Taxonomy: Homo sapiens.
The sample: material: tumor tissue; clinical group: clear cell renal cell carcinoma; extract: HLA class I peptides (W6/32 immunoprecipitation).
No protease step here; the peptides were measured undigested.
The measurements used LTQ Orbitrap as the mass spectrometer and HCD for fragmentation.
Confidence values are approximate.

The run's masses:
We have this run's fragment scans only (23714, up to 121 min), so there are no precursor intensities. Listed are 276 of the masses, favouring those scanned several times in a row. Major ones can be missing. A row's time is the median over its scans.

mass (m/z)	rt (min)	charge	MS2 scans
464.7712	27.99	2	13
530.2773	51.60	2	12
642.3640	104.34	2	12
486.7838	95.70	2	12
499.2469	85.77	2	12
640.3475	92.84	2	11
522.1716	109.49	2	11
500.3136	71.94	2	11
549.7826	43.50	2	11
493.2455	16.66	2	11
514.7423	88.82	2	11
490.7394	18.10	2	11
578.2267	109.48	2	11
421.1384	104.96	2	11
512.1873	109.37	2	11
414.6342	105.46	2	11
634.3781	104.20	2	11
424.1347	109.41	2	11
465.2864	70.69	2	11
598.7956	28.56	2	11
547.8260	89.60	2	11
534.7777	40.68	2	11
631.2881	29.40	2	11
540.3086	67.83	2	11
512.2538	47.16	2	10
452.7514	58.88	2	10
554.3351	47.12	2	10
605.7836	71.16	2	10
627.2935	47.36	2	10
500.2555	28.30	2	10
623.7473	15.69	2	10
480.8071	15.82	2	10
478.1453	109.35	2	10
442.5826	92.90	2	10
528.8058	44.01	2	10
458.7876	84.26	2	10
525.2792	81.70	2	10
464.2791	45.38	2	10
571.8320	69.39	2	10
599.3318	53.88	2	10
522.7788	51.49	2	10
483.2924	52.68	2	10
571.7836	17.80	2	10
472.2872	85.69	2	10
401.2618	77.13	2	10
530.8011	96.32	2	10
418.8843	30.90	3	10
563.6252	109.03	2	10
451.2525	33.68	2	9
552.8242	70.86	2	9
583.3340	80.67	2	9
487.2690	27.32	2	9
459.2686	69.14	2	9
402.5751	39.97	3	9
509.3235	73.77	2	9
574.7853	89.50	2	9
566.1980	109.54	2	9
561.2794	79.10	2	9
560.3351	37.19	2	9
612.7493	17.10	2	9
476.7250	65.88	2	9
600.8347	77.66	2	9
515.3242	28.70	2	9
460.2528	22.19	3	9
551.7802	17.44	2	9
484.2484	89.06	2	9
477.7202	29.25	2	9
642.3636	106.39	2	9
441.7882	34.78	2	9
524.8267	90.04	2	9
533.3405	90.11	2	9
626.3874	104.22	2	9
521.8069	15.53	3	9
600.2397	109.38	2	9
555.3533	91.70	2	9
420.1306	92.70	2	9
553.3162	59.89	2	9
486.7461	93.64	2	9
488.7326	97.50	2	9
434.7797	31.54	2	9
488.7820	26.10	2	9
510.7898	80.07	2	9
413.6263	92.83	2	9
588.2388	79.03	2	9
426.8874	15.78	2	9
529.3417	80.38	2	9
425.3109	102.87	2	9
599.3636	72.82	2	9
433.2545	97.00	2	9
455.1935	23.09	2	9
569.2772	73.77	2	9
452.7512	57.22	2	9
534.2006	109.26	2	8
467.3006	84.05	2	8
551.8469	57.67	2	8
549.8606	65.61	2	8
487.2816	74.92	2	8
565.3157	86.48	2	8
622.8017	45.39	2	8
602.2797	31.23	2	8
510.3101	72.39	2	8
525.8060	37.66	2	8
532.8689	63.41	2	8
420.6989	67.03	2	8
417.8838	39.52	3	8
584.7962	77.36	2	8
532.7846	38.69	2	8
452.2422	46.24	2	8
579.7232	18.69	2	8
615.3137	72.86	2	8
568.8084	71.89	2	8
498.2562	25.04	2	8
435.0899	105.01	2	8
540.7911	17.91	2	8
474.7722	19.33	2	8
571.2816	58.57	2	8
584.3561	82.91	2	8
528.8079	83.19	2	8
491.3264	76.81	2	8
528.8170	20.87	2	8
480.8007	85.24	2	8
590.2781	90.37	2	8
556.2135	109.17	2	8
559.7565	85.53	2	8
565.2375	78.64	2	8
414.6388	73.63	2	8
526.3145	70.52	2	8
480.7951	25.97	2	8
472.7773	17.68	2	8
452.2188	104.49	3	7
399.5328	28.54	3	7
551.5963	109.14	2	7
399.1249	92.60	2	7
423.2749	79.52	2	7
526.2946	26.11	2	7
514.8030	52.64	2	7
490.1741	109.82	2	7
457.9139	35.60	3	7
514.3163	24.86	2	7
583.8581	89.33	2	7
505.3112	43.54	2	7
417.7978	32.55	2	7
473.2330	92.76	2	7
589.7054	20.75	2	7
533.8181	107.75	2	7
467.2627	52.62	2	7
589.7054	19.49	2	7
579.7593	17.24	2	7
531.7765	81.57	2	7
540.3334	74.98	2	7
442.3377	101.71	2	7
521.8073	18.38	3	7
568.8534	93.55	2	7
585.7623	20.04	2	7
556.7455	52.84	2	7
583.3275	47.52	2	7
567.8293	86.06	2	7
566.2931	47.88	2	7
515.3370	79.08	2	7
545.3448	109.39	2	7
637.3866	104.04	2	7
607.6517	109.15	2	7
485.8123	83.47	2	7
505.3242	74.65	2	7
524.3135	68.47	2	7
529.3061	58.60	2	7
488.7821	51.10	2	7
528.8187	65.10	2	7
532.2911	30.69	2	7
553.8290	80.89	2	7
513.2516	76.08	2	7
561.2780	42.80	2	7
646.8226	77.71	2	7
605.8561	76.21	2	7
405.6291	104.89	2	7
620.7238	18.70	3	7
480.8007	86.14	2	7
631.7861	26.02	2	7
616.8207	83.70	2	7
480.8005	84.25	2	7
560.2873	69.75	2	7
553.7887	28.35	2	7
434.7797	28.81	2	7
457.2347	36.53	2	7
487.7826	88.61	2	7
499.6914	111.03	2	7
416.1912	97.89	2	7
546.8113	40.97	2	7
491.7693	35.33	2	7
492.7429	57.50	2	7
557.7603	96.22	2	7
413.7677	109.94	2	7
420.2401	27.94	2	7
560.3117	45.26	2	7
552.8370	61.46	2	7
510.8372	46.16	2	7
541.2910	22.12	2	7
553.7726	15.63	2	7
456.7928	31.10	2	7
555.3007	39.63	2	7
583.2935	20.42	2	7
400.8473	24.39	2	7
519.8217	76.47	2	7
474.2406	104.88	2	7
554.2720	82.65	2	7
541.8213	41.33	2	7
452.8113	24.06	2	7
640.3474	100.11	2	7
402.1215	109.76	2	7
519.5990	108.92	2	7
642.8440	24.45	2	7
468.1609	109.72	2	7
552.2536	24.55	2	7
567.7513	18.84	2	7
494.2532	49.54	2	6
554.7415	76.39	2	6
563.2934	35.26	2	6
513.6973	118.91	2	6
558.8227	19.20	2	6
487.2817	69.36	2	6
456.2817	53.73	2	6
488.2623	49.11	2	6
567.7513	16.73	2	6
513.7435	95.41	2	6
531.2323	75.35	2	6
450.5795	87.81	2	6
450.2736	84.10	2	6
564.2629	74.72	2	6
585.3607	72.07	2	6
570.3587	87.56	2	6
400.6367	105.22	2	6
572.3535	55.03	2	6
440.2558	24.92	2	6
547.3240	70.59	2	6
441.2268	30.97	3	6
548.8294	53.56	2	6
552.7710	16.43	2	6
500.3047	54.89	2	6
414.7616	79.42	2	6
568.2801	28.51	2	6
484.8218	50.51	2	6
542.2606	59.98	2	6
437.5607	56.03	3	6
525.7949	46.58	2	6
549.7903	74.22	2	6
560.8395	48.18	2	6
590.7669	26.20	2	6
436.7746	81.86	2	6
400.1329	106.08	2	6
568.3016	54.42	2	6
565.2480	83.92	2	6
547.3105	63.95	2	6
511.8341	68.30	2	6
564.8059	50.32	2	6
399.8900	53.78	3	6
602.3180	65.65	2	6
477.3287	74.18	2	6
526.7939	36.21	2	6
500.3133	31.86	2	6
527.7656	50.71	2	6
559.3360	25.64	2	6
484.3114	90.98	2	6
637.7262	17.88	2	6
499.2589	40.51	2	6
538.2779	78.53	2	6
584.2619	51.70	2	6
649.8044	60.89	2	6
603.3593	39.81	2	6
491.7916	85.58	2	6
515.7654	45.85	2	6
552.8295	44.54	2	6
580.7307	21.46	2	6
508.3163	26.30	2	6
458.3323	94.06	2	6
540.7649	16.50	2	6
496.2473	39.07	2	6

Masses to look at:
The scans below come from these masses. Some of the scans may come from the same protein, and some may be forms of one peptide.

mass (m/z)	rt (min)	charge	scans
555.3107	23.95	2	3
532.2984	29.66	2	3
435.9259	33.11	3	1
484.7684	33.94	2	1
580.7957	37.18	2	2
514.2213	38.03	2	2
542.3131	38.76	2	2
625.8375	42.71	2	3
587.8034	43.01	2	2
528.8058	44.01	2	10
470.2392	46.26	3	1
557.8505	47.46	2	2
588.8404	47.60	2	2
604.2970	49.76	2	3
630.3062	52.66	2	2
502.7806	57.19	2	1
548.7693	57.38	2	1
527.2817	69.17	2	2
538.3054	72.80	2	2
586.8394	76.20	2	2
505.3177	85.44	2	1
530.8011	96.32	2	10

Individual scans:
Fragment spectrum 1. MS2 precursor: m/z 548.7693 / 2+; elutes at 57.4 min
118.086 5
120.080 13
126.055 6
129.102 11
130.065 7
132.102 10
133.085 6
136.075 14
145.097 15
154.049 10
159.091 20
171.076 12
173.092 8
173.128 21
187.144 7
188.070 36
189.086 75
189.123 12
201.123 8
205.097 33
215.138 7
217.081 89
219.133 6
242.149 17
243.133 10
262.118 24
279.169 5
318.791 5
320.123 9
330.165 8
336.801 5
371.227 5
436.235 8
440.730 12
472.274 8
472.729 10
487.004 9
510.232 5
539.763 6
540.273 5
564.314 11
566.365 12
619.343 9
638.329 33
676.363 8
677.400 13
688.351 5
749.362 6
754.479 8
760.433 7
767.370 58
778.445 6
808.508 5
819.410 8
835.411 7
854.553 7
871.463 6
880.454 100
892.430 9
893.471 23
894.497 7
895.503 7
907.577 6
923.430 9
Top candidate: SELEKTFGW
Posterior probability: 99%
Source protein: Nuclear body protein SP140 (SP140, Q13342)
Peaks accounted for: 120.08: imm F | 159.09: imm W | 189.09: a2 | 205.10: y1 | 215.14: internal EL-CO | 217.08: b2 | 243.13: internal EL | 262.12: y2 | 330.17: b3 | 371.23: internal LEK | 440.73: y7 2+ | 472.27: internal LEKT | 510.23: y4 | 539.76: p-H2O 2+ | 638.33: y5 | 688.35: b6 | 749.36: y6-H2O | 767.37: y6 | 835.41: b7 | 880.45: y7 | 892.43: b8

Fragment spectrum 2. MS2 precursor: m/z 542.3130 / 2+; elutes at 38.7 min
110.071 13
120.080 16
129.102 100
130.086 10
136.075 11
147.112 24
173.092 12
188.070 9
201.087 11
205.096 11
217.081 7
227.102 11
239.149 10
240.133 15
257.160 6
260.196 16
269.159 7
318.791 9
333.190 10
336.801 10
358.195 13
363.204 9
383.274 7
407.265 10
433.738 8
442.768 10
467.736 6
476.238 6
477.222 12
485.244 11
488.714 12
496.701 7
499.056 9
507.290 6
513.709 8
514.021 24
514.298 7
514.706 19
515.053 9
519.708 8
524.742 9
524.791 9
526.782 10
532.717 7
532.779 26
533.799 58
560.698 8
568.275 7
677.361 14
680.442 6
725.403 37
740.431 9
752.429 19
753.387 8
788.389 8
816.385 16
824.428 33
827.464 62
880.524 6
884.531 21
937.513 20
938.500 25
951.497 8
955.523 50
Top candidate: KQSGLYFIK
Posterior probability: 99%
Source protein: Fibrinogen gamma chain (FGG, P02679)
Peaks accounted for: 120.08: imm F | 129.10: y1-H2O | 130.09: y1-NH3 | 136.08: imm Y | 147.11: y1 | 239.15: b2-H2O | 240.13: b2-NH3 | 257.16: b2 | 260.20: y2 | 407.27: y3 | 514.30: b5 | 533.80: p-NH3 2+ | 677.36: b6 | 740.43: y6 | 824.43: b7 | 827.46: y7 | 937.51: b8 | 938.50: y8-NH3 | 955.52: y8

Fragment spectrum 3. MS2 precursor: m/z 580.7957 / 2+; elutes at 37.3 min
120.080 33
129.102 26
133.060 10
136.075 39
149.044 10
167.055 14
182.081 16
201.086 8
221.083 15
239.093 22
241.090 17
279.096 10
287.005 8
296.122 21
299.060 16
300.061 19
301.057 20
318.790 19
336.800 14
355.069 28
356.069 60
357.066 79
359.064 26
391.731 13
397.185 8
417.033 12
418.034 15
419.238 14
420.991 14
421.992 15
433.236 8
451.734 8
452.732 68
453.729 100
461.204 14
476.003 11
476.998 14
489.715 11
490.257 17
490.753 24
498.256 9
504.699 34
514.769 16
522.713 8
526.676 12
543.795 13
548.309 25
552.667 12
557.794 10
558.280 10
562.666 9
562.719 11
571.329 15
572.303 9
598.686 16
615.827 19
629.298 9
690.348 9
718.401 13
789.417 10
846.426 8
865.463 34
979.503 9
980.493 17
Top candidate: KRSAQFFNY
Posterior probability: 95%
Source protein: Procollagen-lysine,2-oxoglutarate 5-dioxygenase 1 (PLOD1, Q02809)
Peaks accounted for: 120.08: imm F | 136.08: imm Y | 182.08: y1 | 279.10: y2-NH3 | 296.12: y2 | 433.24: b7 2+ | 490.26: b8 2+ | 571.33: b5 | 718.40: b6 | 865.46: b7 | 979.50: b8

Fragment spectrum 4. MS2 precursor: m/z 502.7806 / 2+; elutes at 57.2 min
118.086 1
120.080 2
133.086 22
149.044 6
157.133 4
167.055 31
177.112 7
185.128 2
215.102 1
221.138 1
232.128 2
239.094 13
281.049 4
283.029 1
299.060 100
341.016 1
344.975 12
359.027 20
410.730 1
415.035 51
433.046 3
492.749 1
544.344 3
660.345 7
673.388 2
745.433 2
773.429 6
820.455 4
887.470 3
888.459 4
Top candidate: LRFDGALNV
Posterior probability: 85%
Source protein: Tubulin alpha-1A chain (TUBA1A, Q71U36) (or a close relative)
Peaks accounted for: 118.09: y1 | 120.08: imm F | 215.10: y2-NH3 | 232.13: y2 | 660.35: b6 | 745.43: a7 | 773.43: b7 | 887.47: b8

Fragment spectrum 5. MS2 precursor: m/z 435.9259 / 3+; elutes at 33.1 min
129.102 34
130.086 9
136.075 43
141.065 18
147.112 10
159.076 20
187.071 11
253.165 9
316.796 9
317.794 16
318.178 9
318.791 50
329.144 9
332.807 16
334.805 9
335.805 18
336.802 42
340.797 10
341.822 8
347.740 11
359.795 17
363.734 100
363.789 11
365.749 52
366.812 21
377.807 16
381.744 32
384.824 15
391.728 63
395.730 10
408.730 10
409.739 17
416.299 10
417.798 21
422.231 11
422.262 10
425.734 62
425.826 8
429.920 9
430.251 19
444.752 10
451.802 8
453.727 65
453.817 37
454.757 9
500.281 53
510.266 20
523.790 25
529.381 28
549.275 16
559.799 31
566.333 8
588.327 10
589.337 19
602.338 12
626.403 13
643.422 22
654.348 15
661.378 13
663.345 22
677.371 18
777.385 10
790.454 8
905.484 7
Top candidate: IRTEYNLRLK
Posterior probability: 99%
Source protein: Plectin (PLEC, Q15149)
Peaks accounted for: 129.10: y1-H2O | 130.09: y1-NH3 | 136.08: imm Y | 147.11: y1 | 253.17: b2-NH3 | 416.30: y3 | 429.92: p-H2O 3+ | 430.25: p-NH3 3+ | 500.28: b4 | 523.79: b8 2+ | 529.38: y4 | 588.33: y9-NH3 2+ | 626.40: y5-NH3 | 643.42: y5 | 663.35: b5 | 777.39: b6

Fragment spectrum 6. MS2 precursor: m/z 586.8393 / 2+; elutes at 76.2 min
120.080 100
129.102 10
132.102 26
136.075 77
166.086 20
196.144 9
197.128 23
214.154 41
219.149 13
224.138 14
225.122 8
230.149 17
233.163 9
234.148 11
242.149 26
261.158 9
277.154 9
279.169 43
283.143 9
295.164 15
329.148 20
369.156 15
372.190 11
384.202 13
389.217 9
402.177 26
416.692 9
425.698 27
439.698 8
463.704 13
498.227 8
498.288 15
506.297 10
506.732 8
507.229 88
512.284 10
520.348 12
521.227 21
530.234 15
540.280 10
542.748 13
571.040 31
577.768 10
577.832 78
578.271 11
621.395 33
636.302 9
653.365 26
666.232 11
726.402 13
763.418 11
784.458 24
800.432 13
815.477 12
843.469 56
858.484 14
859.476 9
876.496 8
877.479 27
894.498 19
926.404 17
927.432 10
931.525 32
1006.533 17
Top candidate: QLFYTKIFL
Posterior probability: 99%
Source protein: Procollagen-lysine,2-oxoglutarate 5-dioxygenase 1 (PLOD1, Q02809)
Peaks accounted for: 120.08: imm F | 132.10: y1 | 136.08: imm Y | 214.15: a2 | 224.14: b2-H2O | 225.12: b2-NH3 | 230.15: internal TK | 242.15: b2 | 261.16: y2-H2O | 279.17: y2 | 372.19: b3-NH3 | 389.22: b3 | 506.30: internal YTKI | 512.28: b8-H2O 2+ | 520.35: y4 | 540.28: internal FYTK | 577.83: p-H2O 2+ | 621.40: y5 | 636.30: b5-NH3 | 763.42: b6-H2O | 784.46: y6 | 876.50: b7-H2O | 877.48: b7-NH3 | 894.50: b7 | 931.53: y7

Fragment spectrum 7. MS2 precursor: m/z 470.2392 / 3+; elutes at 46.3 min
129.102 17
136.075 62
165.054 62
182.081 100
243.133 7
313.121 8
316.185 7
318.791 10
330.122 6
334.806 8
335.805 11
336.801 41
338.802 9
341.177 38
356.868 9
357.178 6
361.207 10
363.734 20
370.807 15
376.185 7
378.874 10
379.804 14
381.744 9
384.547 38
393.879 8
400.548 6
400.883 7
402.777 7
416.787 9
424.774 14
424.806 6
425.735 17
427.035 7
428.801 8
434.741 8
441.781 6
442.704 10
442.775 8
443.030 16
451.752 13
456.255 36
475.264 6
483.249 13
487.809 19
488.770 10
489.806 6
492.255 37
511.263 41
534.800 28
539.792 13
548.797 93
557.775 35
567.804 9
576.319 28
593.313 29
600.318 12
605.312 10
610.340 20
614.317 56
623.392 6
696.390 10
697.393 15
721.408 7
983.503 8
Top candidate: ARLDHKFDLMY
Posterior probability: 99%
Source protein: Tubulin alpha-1A chain (TUBA1A, Q71U36) (or a close relative)
Peaks accounted for: 136.08: imm Y | 182.08: y1 | 313.12: y2 | 361.21: b6 2+ | 376.19: internal FDL | 425.74: b7-H2O 2+ | 434.74: b7 2+ | 456.26: b4 | 483.25: b8-H2O 2+ | 492.26: b8 2+ | 539.79: b9-H2O 2+ | 548.80: b9 2+ | 593.31: b5 | 605.31: b10-H2O 2+ | 614.32: b10 2+ | 721.41: b6 | 983.50: b8

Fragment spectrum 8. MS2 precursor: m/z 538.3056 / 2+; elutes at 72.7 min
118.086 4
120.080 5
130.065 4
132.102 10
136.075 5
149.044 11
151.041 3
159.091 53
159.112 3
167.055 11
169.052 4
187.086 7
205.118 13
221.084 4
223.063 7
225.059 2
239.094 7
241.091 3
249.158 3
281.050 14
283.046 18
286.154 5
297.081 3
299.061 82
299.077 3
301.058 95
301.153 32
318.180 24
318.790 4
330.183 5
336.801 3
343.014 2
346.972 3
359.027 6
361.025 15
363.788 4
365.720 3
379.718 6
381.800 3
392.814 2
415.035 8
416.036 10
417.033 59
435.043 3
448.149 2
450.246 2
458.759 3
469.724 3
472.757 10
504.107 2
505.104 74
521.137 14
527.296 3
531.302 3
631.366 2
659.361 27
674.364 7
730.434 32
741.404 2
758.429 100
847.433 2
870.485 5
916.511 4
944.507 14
Top candidate: GRLGFQVWL
Posterior probability: 99%
Source protein: Transgelin (TAGLN, Q01995)
Peaks accounted for: 120.08: imm F | 132.10: y1 | 159.09: imm W | 318.18: y2 | 330.18: b6 2+ | 379.72: b7 2+ | 472.76: b8 2+ | 527.30: y4-H2O | 531.30: b5 | 631.37: a6 | 659.36: b6 | 730.43: a7 | 741.40: b7-NH3 | 758.43: b7 | 916.51: a8 | 944.51: b8

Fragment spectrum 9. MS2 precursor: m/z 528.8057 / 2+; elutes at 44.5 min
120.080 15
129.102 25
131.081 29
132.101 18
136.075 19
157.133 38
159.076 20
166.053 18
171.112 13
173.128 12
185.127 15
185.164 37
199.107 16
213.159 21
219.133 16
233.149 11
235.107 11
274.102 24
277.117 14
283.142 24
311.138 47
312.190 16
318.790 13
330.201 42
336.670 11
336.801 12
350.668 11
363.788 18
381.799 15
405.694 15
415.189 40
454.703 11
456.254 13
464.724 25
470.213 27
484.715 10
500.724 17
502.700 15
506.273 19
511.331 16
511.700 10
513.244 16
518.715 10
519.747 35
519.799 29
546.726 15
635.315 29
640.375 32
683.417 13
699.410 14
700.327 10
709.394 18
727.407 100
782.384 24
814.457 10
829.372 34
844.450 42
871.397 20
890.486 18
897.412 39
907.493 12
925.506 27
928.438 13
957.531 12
Top candidate: RLIQESPTL
Posterior probability: 90%
Lower-ranked matches: VIANKNTPSL (5%)
Another sequence also explains some of the peaks.
Source protein: Lysophospholipid acyltransferase 5 (LPCAT3, Q6P1A2)
Peaks accounted for under the best match: 132.10: y1 | 233.15: y2 | 312.19: y3-H2O | 330.20: y3 | 511.33: b4 | 519.80: p-H2O 2+ | 640.38: b5 | 699.41: a6 | 709.39: b6-H2O | 727.41: b6 | 907.49: b8-H2O | 925.51: b8

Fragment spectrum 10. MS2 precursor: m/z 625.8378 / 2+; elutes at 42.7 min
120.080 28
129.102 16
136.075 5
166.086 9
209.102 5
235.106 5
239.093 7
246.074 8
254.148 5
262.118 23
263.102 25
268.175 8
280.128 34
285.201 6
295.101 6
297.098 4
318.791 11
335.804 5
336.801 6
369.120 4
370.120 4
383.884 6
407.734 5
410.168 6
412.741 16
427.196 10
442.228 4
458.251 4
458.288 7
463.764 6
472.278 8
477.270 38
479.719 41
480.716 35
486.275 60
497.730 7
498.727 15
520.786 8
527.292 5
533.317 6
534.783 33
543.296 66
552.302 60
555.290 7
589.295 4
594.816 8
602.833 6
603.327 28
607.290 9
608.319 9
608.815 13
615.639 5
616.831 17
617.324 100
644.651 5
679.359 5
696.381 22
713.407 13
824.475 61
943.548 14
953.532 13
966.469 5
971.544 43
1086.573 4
Top candidate: KRFTYKFNF
Posterior probability: 99%
Source protein: ETS translocation variant 3-like protein (ETV3L, Q6ZN32) (or a close relative)
Peaks accounted for: 120.08: imm F | 136.08: imm Y | 166.09: y1 | 262.12: y2-H2O | 263.10: y2-NH3 | 268.18: b2-NH3 | 280.13: y2 | 285.20: b2 | 410.17: y3-NH3 | 412.74: b6 2+ | 427.20: y3 | 477.27: b7-H2O 2+ | 486.28: b7 2+ | 533.32: b4 | 534.78: b8-NH3 2+ | 543.30: b8 2+ | 555.29: y4 | 616.83: p-H2O 2+ | 617.32: p-NH3 2+ | 679.36: b5-NH3 | 696.38: b5 | 824.48: b6 | 943.55: a7 | 953.53: b7-H2O | 966.47: y7 | 971.54: b7

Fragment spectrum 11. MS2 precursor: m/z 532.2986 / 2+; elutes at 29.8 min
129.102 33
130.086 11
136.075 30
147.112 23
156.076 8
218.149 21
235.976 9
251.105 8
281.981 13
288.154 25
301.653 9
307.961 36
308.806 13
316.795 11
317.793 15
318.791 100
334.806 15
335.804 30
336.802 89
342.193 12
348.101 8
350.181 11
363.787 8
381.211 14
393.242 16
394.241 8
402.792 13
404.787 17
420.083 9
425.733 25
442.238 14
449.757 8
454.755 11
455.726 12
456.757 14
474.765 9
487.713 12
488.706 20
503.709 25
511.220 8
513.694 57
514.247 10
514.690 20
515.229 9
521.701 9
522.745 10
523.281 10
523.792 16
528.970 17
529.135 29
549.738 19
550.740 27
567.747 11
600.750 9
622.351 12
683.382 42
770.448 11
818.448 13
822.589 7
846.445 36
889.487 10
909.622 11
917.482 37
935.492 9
Top candidate: GRLDLQYAK
Posterior probability: 99%
Source protein: Plectin (PLEC, Q15149)
Peaks accounted for: 129.10: y1-H2O | 130.09: y1-NH3 | 136.08: imm Y | 147.11: y1 | 218.15: y2 | 342.19: b6 2+ | 381.21: y3 | 425.73: y7 2+ | 442.24: b4 | 622.35: y5 | 683.38: b6 | 818.45: a7 | 846.45: b7 | 889.49: a8 | 917.48: b8

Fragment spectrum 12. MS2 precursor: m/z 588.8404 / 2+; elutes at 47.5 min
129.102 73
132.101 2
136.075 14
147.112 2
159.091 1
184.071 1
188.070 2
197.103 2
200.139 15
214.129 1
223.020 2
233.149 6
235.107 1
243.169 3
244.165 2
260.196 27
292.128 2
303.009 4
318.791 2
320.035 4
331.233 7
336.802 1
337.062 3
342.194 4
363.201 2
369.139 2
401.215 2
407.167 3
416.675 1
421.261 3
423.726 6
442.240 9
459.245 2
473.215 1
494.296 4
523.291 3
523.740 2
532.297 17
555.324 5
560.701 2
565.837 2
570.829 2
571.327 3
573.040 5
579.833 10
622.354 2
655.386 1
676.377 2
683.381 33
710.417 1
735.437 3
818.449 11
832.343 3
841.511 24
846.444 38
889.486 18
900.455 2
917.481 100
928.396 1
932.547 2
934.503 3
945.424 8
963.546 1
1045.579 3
Relative to scan 11, this peptide measures about 113.08 Da heavier. Recurring here: that scan's b4, b6, b6 2+, b7 and b8. Moved by the same mass: scan 11's y1 to 260.20 (y2 here), y2 to 331.23 (y3 here), y3 to 494.30 (y4 here), y5 to 735.44 (y6 here).
Top candidate: GRLDLQYAKL
Posterior probability: 99%
Source protein: Plectin (PLEC, Q15149)
Peaks accounted for: 132.10: y1 | 136.08: imm Y | 197.10: b2-NH3 | 200.14: internal AK | 214.13: b2 | 235.11: internal YA | 243.17: y2-NH3 | 260.20: y2 | 292.13: internal QY | 331.23: y3 | 342.19: b6 2+ | 363.20: internal YAK | 423.73: b7 2+ | 442.24: b4 | 459.25: b8 2+ | 494.30: y4 | 523.29: b9 2+ | 555.32: b5 | 579.83: p-H2O 2+ | 622.35: y5 | 655.39: a6 | 683.38: b6 | 735.44: y6 | 818.45: a7 | 846.44: b7 | 889.49: a8 | 900.46: b8-NH3 | 917.48: b8 | 963.55: y8 | 1045.58: b9

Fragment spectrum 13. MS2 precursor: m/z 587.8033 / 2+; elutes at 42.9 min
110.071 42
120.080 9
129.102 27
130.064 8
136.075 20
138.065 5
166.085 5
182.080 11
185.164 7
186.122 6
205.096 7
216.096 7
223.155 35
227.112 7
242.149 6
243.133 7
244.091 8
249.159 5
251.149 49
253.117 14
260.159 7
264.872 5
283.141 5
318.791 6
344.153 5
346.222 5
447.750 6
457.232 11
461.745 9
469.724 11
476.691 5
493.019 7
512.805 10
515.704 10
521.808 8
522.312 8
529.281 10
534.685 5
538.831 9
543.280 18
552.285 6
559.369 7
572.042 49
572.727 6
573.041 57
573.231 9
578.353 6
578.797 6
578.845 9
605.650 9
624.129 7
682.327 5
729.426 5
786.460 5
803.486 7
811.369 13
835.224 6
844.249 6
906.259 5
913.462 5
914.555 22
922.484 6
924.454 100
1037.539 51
Top candidate: HLLERSWYA
Posterior probability: 99%
Source protein: E3 ubiquitin-protein ligase synoviolin (SYVN1, Q86TM6)
Peaks accounted for: 110.07: imm H | 136.08: imm Y | 223.16: a2 | 243.13: internal LE | 251.15: b2 | 253.12: y2 | 346.22: b3-H2O | 461.75: b7 2+ | 543.28: b8 2+ | 578.80: p-H2O 2+ | 682.33: y5 | 811.37: y6 | 922.48: b7 | 924.45: y7 | 1037.54: y8

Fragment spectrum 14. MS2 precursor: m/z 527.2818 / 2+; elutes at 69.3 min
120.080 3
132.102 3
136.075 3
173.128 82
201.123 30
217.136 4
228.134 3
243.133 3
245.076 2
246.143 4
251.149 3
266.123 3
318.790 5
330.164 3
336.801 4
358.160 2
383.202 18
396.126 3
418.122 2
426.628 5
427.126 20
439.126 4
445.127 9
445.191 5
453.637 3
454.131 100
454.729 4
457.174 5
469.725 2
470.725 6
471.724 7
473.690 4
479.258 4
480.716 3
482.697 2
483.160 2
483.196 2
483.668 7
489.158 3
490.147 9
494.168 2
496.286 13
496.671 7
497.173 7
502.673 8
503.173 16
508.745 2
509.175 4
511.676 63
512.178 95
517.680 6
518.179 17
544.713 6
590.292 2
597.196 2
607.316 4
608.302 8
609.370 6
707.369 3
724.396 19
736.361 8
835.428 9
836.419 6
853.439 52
Top candidate: SLEDILHQV
Posterior probability: 99%
Source protein: Fibrinogen gamma chain (FGG, P02679)
Peaks accounted for: 173.13: a2 | 201.12: b2 | 228.13: y2-H2O | 246.14: y2 | 330.16: b3 | 358.16: internal LED | 383.20: y3 | 445.19: b4 | 479.26: y4-NH3 | 496.29: y4 | 609.37: y5 | 707.37: y6-NH3 | 724.40: y6 | 835.43: y7-H2O | 836.42: y7-NH3 | 853.44: y7

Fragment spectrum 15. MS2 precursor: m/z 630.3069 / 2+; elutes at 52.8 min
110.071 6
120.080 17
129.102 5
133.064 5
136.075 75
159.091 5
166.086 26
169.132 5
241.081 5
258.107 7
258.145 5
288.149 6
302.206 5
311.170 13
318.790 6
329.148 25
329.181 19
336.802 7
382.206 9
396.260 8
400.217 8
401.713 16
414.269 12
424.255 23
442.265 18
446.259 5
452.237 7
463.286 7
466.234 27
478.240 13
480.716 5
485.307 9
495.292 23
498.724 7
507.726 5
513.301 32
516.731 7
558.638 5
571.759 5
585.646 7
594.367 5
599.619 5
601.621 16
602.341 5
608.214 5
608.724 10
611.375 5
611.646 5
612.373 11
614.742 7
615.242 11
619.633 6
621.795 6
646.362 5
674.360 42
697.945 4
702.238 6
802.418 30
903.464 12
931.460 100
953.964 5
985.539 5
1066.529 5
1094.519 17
Top candidate: GRTYPVQEYF
Posterior probability: 99%
Source protein: ATP-dependent RNA helicase A (DHX9, Q08211)
Peaks accounted for: 120.08: imm F | 136.08: imm Y | 166.09: y1 | 258.11: internal QE | 288.15: b5 2+ | 329.15: y2 | 401.71: b7 2+ | 466.23: b8 2+ | 478.24: b4 | 621.80: p-NH3 2+ | 646.36: a6 | 674.36: b6 | 802.42: b7 | 903.46: a8 | 931.46: b8 | 1066.53: a9 | 1094.52: b9

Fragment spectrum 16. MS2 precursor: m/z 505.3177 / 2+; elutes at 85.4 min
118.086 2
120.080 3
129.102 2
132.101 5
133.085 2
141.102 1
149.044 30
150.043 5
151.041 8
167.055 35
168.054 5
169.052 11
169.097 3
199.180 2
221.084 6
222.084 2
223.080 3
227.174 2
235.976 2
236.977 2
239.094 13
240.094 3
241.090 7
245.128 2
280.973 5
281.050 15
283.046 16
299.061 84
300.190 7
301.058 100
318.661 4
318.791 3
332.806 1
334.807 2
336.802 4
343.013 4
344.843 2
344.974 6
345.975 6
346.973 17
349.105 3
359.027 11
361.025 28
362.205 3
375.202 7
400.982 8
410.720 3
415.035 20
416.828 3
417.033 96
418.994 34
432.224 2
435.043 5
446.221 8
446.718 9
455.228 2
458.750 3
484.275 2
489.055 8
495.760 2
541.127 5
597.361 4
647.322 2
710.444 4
Top candidate: LLEQLLPAL
Posterior probability: 80%
Lower-ranked matches: LLLQEIPAI (5%)
Another sequence also explains some of the peaks.
Source protein: Condensin-2 complex subunit G2 (NCAPG2, Q86XI2), if the peptide is right
Peaks accounted for under the best match: 132.10: y1 | 199.18: a2 | 227.17: b2 | 300.19: y3 | 484.28: b4 | 597.36: b5 | 710.44: b6

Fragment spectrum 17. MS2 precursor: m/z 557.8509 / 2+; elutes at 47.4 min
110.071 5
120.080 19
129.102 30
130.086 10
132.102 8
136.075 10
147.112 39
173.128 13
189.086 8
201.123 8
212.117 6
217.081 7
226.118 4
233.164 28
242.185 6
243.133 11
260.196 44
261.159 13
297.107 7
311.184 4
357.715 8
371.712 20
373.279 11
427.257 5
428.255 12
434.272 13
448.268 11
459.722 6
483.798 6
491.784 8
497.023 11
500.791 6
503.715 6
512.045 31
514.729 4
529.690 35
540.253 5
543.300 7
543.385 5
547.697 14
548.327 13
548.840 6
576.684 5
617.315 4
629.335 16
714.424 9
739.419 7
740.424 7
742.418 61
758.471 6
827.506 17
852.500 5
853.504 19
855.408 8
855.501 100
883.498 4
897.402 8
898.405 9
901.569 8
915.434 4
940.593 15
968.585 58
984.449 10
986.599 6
Top candidate: GRSSIAGLLLK
Posterior probability: 99%
Source protein: Plectin (PLEC, Q15149)
Peaks accounted for: 129.10: y1-H2O | 130.09: y1-NH3 | 147.11: y1 | 173.13: internal SI-CO | 201.12: internal SI | 242.19: y2-H2O | 260.20: y2 | 371.71: b8 2+ | 373.28: y3 | 428.26: b9 2+ | 543.39: y5 | 548.84: p-H2O 2+ | 629.34: b7 | 714.42: a8 | 742.42: b8 | 827.51: a9 | 855.50: b9 | 901.57: y9 | 940.59: a10 | 968.59: b10

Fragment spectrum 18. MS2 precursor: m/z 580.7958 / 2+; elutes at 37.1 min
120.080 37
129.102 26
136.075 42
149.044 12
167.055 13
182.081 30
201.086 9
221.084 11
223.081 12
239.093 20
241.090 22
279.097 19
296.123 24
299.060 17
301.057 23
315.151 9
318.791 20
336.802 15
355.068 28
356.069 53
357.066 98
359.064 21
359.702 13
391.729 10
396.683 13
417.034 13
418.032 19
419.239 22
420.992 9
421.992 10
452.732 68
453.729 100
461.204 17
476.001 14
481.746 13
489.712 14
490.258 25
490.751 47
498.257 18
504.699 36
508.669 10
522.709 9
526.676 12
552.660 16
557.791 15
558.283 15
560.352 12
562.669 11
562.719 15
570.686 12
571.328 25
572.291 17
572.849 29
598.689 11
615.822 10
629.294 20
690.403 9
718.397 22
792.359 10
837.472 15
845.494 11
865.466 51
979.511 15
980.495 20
Same precursor as scan 3 and at about the same time. The peaks in common include scan 3's b5, b6, b7, b8, b8 2+, y1 and y2.
Top candidate: KRSAQFFNY
Posterior probability: 95%
Source protein: Procollagen-lysine,2-oxoglutarate 5-dioxygenase 1 (PLOD1, Q02809)
Peaks accounted for: 120.08: imm F | 136.08: imm Y | 182.08: y1 | 279.10: y2-NH3 | 296.12: y2 | 359.70: b6 2+ | 481.75: b8-NH3 2+ | 490.26: b8 2+ | 571.33: b5 | 690.40: a6 | 718.40: b6 | 837.47: a7 | 865.47: b7 | 979.51: b8

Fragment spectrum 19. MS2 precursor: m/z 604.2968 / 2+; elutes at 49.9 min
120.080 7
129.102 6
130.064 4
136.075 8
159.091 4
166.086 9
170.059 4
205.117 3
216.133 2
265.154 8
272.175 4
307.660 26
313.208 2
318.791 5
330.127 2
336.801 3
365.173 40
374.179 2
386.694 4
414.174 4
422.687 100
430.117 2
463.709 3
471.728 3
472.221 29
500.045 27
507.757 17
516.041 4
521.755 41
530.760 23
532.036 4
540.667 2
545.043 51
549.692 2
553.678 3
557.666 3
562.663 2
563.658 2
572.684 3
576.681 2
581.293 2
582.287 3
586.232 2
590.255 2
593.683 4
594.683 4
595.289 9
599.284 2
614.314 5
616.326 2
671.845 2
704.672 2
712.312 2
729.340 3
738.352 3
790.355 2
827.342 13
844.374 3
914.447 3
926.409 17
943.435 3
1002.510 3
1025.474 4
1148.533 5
Top candidate: RRWDDDVVF
Posterior probability: 99%
Source protein: Spliceosome-associated protein CWC15 homolog (CWC15, Q9P013)
Peaks accounted for: 120.08: imm F | 159.09: imm W | 166.09: y1 | 265.15: y2 | 307.66: b4 2+ | 313.21: b2 | 330.13: internal DDV | 365.17: b5 2+ | 414.17: b6-NH3 2+ | 422.69: b6 2+ | 463.71: b7-NH3 2+ | 472.22: b7 2+ | 521.76: b8 2+ | 595.29: p-H2O 2+ | 614.31: b4 | 712.31: b5-NH3 | 729.34: b5 | 827.34: b6-NH3 | 844.37: b6 | 926.41: b7-NH3 | 943.44: b7 | 1025.47: b8-NH3

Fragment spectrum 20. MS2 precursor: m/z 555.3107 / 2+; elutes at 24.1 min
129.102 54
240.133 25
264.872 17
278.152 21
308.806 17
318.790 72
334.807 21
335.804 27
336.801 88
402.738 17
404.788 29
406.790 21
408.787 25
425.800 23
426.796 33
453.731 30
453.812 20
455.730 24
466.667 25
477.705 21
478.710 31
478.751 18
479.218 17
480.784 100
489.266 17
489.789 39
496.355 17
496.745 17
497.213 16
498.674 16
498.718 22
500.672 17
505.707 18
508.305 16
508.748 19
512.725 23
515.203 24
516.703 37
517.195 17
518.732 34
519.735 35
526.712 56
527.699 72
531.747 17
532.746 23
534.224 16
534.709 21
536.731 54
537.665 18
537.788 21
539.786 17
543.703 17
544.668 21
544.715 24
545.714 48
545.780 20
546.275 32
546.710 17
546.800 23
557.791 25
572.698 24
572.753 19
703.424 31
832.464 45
Top candidate: no peptide assigned

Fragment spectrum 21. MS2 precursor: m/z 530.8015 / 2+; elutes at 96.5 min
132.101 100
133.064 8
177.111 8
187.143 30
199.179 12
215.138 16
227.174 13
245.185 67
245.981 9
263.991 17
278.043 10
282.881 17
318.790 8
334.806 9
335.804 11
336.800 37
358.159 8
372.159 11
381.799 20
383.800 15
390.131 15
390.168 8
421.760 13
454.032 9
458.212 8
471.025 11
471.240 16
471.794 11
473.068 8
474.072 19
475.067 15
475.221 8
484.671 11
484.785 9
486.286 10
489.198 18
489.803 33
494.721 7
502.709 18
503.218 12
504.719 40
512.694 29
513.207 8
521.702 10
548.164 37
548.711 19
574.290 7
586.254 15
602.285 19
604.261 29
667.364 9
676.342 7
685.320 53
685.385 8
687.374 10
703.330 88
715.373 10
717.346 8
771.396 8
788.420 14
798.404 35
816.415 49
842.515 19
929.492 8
Top candidate: TLMEEVLLL
Posterior probability: 99%
Source protein: Golgi phosphoprotein 3-like (GOLPH3L, Q9H4A5) (or a close relative)
Peaks accounted for: 132.10: y1 | 187.14: a2 | 215.14: b2 | 227.17: y2-H2O | 245.19: y2 | 358.16: internal EEV | 390.13: internal MEE | 471.24: internal EEVL | 475.22: b4 | 489.20: internal MEEV | 503.22: internal LMEE | 586.25: b5-H2O | 604.26: b5 | 685.32: b6-H2O | 703.33: b6 | 788.42: a7 | 798.40: b7-H2O | 816.42: b7 | 929.49: b8

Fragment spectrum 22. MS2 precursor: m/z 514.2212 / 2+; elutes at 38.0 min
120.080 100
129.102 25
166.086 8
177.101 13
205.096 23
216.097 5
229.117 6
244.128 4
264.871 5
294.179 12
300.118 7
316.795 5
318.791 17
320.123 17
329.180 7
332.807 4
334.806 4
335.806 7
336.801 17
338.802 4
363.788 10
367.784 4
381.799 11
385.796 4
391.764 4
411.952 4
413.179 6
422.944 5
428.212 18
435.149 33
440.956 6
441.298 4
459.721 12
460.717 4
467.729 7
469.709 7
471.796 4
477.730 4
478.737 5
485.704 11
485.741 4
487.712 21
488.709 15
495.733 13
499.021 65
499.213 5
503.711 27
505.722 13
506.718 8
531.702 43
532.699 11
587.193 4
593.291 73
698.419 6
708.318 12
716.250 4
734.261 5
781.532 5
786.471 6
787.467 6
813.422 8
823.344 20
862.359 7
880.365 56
Top candidate: FGDDPSDKF
Posterior probability: 99%
Source protein: Fibrinogen gamma chain (FGG, P02679)
Peaks accounted for: 120.08: imm F | 166.09: y1 | 177.10: a2 | 205.10: b2 | 244.13: internal DK | 294.18: y2 | 300.12: internal DPS | 320.12: b3 | 428.21: internal PSDK | 435.15: b4 | 593.29: y5 | 708.32: y6 | 716.25: b7-H2O | 734.26: b7 | 823.34: y7 | 862.36: b8 | 880.37: y8

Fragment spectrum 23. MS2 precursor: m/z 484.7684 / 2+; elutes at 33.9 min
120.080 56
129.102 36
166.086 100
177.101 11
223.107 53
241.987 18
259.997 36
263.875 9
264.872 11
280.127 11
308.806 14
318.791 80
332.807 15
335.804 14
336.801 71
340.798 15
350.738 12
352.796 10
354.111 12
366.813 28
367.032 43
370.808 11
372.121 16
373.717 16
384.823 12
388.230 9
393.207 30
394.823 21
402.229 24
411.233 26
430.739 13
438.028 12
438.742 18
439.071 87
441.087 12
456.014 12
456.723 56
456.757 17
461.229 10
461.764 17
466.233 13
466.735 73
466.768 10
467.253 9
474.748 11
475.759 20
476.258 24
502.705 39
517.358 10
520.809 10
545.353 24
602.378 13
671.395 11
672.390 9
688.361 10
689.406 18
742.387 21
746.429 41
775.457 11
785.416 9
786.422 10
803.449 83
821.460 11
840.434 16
Top candidate: KRFLGSGGF
Posterior probability: 99%
Source protein: Procollagen-lysine,2-oxoglutarate 5-dioxygenase 1 (PLOD1, Q02809)
Peaks accounted for: 120.08: imm F | 166.09: y1 | 223.11: y2 | 280.13: y3 | 373.72: b7 2+ | 402.23: b8 2+ | 475.76: p-H2O 2+ | 476.26: p-NH3 2+ | 517.36: a4 | 545.35: b4 | 602.38: b5 | 671.40: b6-H2O | 689.41: b6 | 746.43: b7 | 775.46: a8 | 786.42: b8-NH3 | 803.45: b8 | 840.43: y8

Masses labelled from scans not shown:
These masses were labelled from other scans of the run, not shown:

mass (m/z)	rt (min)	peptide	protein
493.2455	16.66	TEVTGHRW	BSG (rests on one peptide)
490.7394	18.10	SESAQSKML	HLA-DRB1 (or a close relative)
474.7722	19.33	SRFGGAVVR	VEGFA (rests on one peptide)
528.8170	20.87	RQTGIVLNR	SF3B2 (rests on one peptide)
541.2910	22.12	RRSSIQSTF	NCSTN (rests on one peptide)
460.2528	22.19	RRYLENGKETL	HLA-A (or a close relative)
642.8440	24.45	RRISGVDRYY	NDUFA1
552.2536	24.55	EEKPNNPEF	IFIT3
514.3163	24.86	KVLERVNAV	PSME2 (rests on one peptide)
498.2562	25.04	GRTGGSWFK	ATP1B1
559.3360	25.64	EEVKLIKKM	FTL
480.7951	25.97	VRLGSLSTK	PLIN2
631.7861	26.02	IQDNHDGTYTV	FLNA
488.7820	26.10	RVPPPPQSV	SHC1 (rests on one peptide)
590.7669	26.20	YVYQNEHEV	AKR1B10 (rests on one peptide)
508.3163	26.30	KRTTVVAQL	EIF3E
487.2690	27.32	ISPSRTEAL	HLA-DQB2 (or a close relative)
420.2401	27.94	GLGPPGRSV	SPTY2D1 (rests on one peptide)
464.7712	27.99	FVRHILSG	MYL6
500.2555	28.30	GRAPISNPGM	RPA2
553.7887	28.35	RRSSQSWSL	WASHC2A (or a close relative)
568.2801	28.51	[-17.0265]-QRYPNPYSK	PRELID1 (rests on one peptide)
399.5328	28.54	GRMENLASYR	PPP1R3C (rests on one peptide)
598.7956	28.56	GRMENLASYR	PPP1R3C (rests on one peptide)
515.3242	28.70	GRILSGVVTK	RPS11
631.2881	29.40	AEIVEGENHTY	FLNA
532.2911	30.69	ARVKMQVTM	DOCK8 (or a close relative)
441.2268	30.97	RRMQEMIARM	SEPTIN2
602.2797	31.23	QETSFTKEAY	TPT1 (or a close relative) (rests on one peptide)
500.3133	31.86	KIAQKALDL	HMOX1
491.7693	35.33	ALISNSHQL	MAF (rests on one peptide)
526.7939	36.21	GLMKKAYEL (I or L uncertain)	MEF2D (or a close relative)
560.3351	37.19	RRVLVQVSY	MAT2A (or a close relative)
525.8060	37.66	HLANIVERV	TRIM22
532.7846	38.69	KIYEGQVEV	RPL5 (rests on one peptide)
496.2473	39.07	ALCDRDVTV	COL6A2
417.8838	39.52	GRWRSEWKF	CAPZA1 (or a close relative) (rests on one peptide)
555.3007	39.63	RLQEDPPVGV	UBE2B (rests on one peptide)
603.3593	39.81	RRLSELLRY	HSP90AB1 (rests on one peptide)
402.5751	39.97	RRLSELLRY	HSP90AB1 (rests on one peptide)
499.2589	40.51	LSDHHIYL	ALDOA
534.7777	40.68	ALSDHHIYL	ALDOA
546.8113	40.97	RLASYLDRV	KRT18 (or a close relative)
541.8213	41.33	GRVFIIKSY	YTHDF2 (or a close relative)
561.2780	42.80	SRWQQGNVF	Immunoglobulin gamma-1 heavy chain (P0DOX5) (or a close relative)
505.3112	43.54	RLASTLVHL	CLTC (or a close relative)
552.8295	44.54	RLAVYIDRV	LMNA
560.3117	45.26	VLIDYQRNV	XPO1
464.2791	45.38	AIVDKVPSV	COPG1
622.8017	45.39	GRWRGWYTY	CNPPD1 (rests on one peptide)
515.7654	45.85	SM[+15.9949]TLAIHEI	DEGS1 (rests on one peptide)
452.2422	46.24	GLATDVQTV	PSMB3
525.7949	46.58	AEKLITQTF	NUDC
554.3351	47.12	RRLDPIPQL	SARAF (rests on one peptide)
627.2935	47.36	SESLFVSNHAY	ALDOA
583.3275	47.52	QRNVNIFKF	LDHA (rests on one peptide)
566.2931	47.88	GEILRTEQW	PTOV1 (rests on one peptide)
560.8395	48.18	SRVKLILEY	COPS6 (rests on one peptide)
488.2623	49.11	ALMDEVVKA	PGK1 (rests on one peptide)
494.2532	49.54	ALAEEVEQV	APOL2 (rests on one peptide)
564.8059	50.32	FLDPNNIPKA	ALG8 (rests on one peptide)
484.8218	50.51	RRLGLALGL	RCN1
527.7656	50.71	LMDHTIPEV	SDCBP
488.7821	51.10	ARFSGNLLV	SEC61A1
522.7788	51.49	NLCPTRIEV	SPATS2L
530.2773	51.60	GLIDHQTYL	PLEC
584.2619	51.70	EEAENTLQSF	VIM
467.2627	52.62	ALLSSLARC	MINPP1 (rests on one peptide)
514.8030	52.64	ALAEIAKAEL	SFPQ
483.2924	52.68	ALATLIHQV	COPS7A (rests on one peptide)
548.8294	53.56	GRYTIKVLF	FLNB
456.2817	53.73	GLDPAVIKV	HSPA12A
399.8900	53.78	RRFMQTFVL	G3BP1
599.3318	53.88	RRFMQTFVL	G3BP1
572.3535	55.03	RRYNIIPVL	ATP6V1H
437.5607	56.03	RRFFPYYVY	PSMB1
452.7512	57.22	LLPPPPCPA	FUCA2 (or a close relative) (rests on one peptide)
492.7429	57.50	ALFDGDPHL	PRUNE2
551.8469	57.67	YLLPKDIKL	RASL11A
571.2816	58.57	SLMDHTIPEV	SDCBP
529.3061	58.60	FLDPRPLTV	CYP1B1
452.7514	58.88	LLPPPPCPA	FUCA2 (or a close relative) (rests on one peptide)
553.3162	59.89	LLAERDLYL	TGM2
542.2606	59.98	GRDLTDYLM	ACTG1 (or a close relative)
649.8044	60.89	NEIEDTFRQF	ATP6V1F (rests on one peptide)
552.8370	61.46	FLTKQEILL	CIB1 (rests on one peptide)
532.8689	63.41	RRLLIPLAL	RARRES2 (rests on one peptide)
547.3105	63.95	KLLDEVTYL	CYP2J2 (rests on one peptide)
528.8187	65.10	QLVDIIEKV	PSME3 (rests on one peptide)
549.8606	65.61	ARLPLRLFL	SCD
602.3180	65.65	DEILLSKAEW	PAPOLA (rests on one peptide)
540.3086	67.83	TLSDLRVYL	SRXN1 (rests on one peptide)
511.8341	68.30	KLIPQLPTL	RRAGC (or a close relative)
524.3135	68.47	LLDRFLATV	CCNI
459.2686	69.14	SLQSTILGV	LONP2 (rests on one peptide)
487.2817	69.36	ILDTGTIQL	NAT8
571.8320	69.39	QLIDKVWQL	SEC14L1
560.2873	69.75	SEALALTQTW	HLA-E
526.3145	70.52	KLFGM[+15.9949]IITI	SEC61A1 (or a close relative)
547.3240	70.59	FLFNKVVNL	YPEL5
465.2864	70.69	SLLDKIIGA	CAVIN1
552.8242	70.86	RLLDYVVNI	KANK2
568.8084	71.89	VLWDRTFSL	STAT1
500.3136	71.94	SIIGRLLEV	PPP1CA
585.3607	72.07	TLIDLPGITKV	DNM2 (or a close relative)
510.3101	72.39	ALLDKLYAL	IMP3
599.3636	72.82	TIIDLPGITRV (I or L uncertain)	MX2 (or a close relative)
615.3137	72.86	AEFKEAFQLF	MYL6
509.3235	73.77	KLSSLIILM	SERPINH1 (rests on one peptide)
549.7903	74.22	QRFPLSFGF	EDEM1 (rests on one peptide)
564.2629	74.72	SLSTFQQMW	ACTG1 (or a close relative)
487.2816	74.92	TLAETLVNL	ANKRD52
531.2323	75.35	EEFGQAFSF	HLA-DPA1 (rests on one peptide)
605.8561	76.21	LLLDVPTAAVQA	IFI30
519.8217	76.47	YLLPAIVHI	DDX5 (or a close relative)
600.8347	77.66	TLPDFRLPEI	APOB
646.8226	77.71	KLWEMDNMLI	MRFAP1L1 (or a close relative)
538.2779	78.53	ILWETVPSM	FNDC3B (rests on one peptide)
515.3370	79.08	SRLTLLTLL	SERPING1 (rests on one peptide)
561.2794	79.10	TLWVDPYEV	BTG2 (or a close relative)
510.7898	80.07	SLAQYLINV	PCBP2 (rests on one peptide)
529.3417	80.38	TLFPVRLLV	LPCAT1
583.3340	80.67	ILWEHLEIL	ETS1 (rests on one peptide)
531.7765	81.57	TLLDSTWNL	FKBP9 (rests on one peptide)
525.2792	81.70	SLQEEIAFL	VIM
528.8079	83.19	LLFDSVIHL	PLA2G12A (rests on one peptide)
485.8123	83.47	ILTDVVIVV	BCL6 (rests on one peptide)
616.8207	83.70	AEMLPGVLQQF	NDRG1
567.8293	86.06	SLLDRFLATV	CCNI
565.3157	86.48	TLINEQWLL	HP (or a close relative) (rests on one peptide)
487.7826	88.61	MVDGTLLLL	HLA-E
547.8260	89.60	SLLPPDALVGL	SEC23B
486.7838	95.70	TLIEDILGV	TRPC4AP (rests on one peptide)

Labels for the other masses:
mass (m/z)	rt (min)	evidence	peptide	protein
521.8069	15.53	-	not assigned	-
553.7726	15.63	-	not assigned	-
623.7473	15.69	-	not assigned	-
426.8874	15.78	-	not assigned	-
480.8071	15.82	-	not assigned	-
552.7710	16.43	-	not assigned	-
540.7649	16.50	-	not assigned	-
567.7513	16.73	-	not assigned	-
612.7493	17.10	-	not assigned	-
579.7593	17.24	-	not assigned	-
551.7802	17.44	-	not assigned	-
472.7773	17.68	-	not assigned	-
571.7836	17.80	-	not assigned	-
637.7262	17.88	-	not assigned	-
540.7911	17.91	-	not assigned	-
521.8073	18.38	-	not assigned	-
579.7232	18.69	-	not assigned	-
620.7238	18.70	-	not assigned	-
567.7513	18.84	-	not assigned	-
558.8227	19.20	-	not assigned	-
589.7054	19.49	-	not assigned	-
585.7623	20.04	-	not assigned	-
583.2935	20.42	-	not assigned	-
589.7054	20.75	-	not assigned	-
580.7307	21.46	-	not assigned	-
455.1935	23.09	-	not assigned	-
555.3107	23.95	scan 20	not assigned	-
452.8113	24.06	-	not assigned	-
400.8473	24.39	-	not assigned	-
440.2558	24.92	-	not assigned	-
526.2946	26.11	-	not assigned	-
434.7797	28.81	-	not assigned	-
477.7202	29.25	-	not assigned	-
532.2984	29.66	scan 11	GRLDLQYAK	PLEC
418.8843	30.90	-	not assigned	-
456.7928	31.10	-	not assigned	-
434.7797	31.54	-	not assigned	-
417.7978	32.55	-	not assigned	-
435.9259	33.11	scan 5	IRTEYNLRLK	PLEC
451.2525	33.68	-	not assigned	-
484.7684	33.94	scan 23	KRFLGSGGF	PLOD1
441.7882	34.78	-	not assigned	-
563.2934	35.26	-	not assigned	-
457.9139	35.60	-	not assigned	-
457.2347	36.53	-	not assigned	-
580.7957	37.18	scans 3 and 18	KRSAQFFNY	PLOD1
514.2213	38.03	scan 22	FGDDPSDKF	FGG
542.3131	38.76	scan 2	KQSGLYFIK	FGG
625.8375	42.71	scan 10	KRFTYKFNF	ETV3L (or a close relative)
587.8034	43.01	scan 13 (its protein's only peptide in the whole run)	HLLERSWYA	SYVN1 (rests on one peptide)
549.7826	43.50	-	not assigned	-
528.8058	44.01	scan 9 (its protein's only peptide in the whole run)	RLIQESPTL	LPCAT3 (rests on one peptide)
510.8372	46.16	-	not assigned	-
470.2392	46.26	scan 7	ARLDHKFDLMY	TUBA1A (or a close relative)
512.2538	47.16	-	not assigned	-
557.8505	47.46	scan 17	GRSSIAGLLLK	PLEC
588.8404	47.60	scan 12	GRLDLQYAKL	PLEC
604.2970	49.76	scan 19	RRWDDDVVF	CWC15
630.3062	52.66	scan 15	GRTYPVQEYF	DHX9
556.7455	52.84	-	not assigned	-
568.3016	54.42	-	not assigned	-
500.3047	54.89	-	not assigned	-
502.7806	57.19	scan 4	LRFDGALNV	TUBA1A (or a close relative)
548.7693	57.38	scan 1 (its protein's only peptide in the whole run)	SELEKTFGW	SP140 (rests on one peptide)
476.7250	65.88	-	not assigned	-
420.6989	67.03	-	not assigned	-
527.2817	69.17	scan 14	SLEDILHQV	FGG
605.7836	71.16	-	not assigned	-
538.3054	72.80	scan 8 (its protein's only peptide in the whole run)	GRLGFQVWL	TAGLN (rests on one peptide)
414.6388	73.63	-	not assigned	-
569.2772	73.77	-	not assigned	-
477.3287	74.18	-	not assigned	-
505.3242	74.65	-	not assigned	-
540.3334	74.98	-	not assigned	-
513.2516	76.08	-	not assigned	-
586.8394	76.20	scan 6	QLFYTKIFL	PLOD1
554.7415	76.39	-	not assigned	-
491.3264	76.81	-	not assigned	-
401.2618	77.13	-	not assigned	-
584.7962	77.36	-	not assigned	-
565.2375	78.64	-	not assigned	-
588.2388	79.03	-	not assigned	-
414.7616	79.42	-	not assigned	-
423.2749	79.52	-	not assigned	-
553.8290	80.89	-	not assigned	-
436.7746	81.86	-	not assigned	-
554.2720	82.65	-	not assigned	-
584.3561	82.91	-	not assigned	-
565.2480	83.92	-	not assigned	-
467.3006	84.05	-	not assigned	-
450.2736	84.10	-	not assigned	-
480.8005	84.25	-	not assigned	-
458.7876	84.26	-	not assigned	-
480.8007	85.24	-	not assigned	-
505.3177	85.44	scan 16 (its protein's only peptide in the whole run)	LLEQLLPAL (uncertain)	NCAPG2, if the peptide is right (rests on one peptide)
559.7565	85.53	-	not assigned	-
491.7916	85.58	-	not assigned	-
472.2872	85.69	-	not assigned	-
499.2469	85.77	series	probably an ethoxylated polymer, in a series 44.026 Da apart in neutral mass	-
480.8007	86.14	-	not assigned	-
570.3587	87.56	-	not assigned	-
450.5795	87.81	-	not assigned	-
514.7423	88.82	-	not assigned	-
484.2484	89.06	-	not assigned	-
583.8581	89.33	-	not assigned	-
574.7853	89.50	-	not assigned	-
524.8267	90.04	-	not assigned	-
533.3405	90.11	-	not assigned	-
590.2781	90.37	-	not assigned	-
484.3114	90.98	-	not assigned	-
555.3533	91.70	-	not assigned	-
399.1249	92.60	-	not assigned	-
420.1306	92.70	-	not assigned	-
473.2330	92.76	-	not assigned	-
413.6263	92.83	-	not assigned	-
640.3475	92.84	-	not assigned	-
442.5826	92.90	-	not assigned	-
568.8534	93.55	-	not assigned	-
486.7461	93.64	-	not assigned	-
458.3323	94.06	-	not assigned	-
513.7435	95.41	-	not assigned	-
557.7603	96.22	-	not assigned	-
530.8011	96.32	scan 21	TLMEEVLLL	GOLPH3L (or a close relative)
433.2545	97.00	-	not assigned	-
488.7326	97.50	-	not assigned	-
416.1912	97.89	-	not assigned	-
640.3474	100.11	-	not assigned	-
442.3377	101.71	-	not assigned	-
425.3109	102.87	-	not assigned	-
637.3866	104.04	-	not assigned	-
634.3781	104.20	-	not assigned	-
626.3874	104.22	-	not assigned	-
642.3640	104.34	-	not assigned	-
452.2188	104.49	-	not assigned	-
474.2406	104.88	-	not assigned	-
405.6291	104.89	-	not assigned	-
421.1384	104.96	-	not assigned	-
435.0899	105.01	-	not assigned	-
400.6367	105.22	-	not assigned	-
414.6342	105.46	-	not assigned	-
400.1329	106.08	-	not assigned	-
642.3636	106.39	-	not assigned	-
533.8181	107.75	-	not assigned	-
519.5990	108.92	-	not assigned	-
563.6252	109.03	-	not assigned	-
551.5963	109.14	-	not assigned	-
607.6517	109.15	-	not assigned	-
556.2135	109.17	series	probably an ethoxylated polymer, in a series 44.026 Da apart in neutral mass	-
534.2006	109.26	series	probably an ethoxylated polymer, in a series 44.026 Da apart in neutral mass	-
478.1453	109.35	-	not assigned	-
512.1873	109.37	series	probably an ethoxylated polymer, in a series 44.026 Da apart in neutral mass	-
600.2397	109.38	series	probably an ethoxylated polymer, in a series 44.026 Da apart in neutral mass	-
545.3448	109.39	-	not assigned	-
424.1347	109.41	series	probably an ethoxylated polymer, in a series 44.026 Da apart in neutral mass	-
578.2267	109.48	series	probably an ethoxylated polymer, in a series 44.026 Da apart in neutral mass	-
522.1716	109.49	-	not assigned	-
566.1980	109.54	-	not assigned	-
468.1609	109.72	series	probably an ethoxylated polymer, in a series 44.026 Da apart in neutral mass	-
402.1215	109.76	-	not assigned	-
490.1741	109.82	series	probably an ethoxylated polymer, in a series 44.026 Da apart in neutral mass	-
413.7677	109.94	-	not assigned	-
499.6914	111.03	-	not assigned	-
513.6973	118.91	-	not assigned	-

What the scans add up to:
- Scans 2, 14 and 22: 3 peptides of Fibrinogen gamma chain (FGG, P02679). These scans cover residues 68-76, 188-196 and 321-329 of its 453 residues.
- Scans 3, 6, 18 and 23: 3 peptides of Procollagen-lysine,2-oxoglutarate 5-dioxygenase 1 (PLOD1, Q02809). These scans cover residues 45-53, 149-157 and 180-188 of its 727 residues.
- Scans 4 and 7: 2 peptides of Tubulin alpha-1A chain (TUBA1A, Q71U36). These scans cover residues 242-250 and 389-399 of its 451 residues. Each could also come from a close relative.
- Scans 5, 11, 12 and 17: 4 peptides of Plectin (PLEC, Q15149). These scans cover residues 621-630, 732-741 and 2831-2841 of its 4684 residues.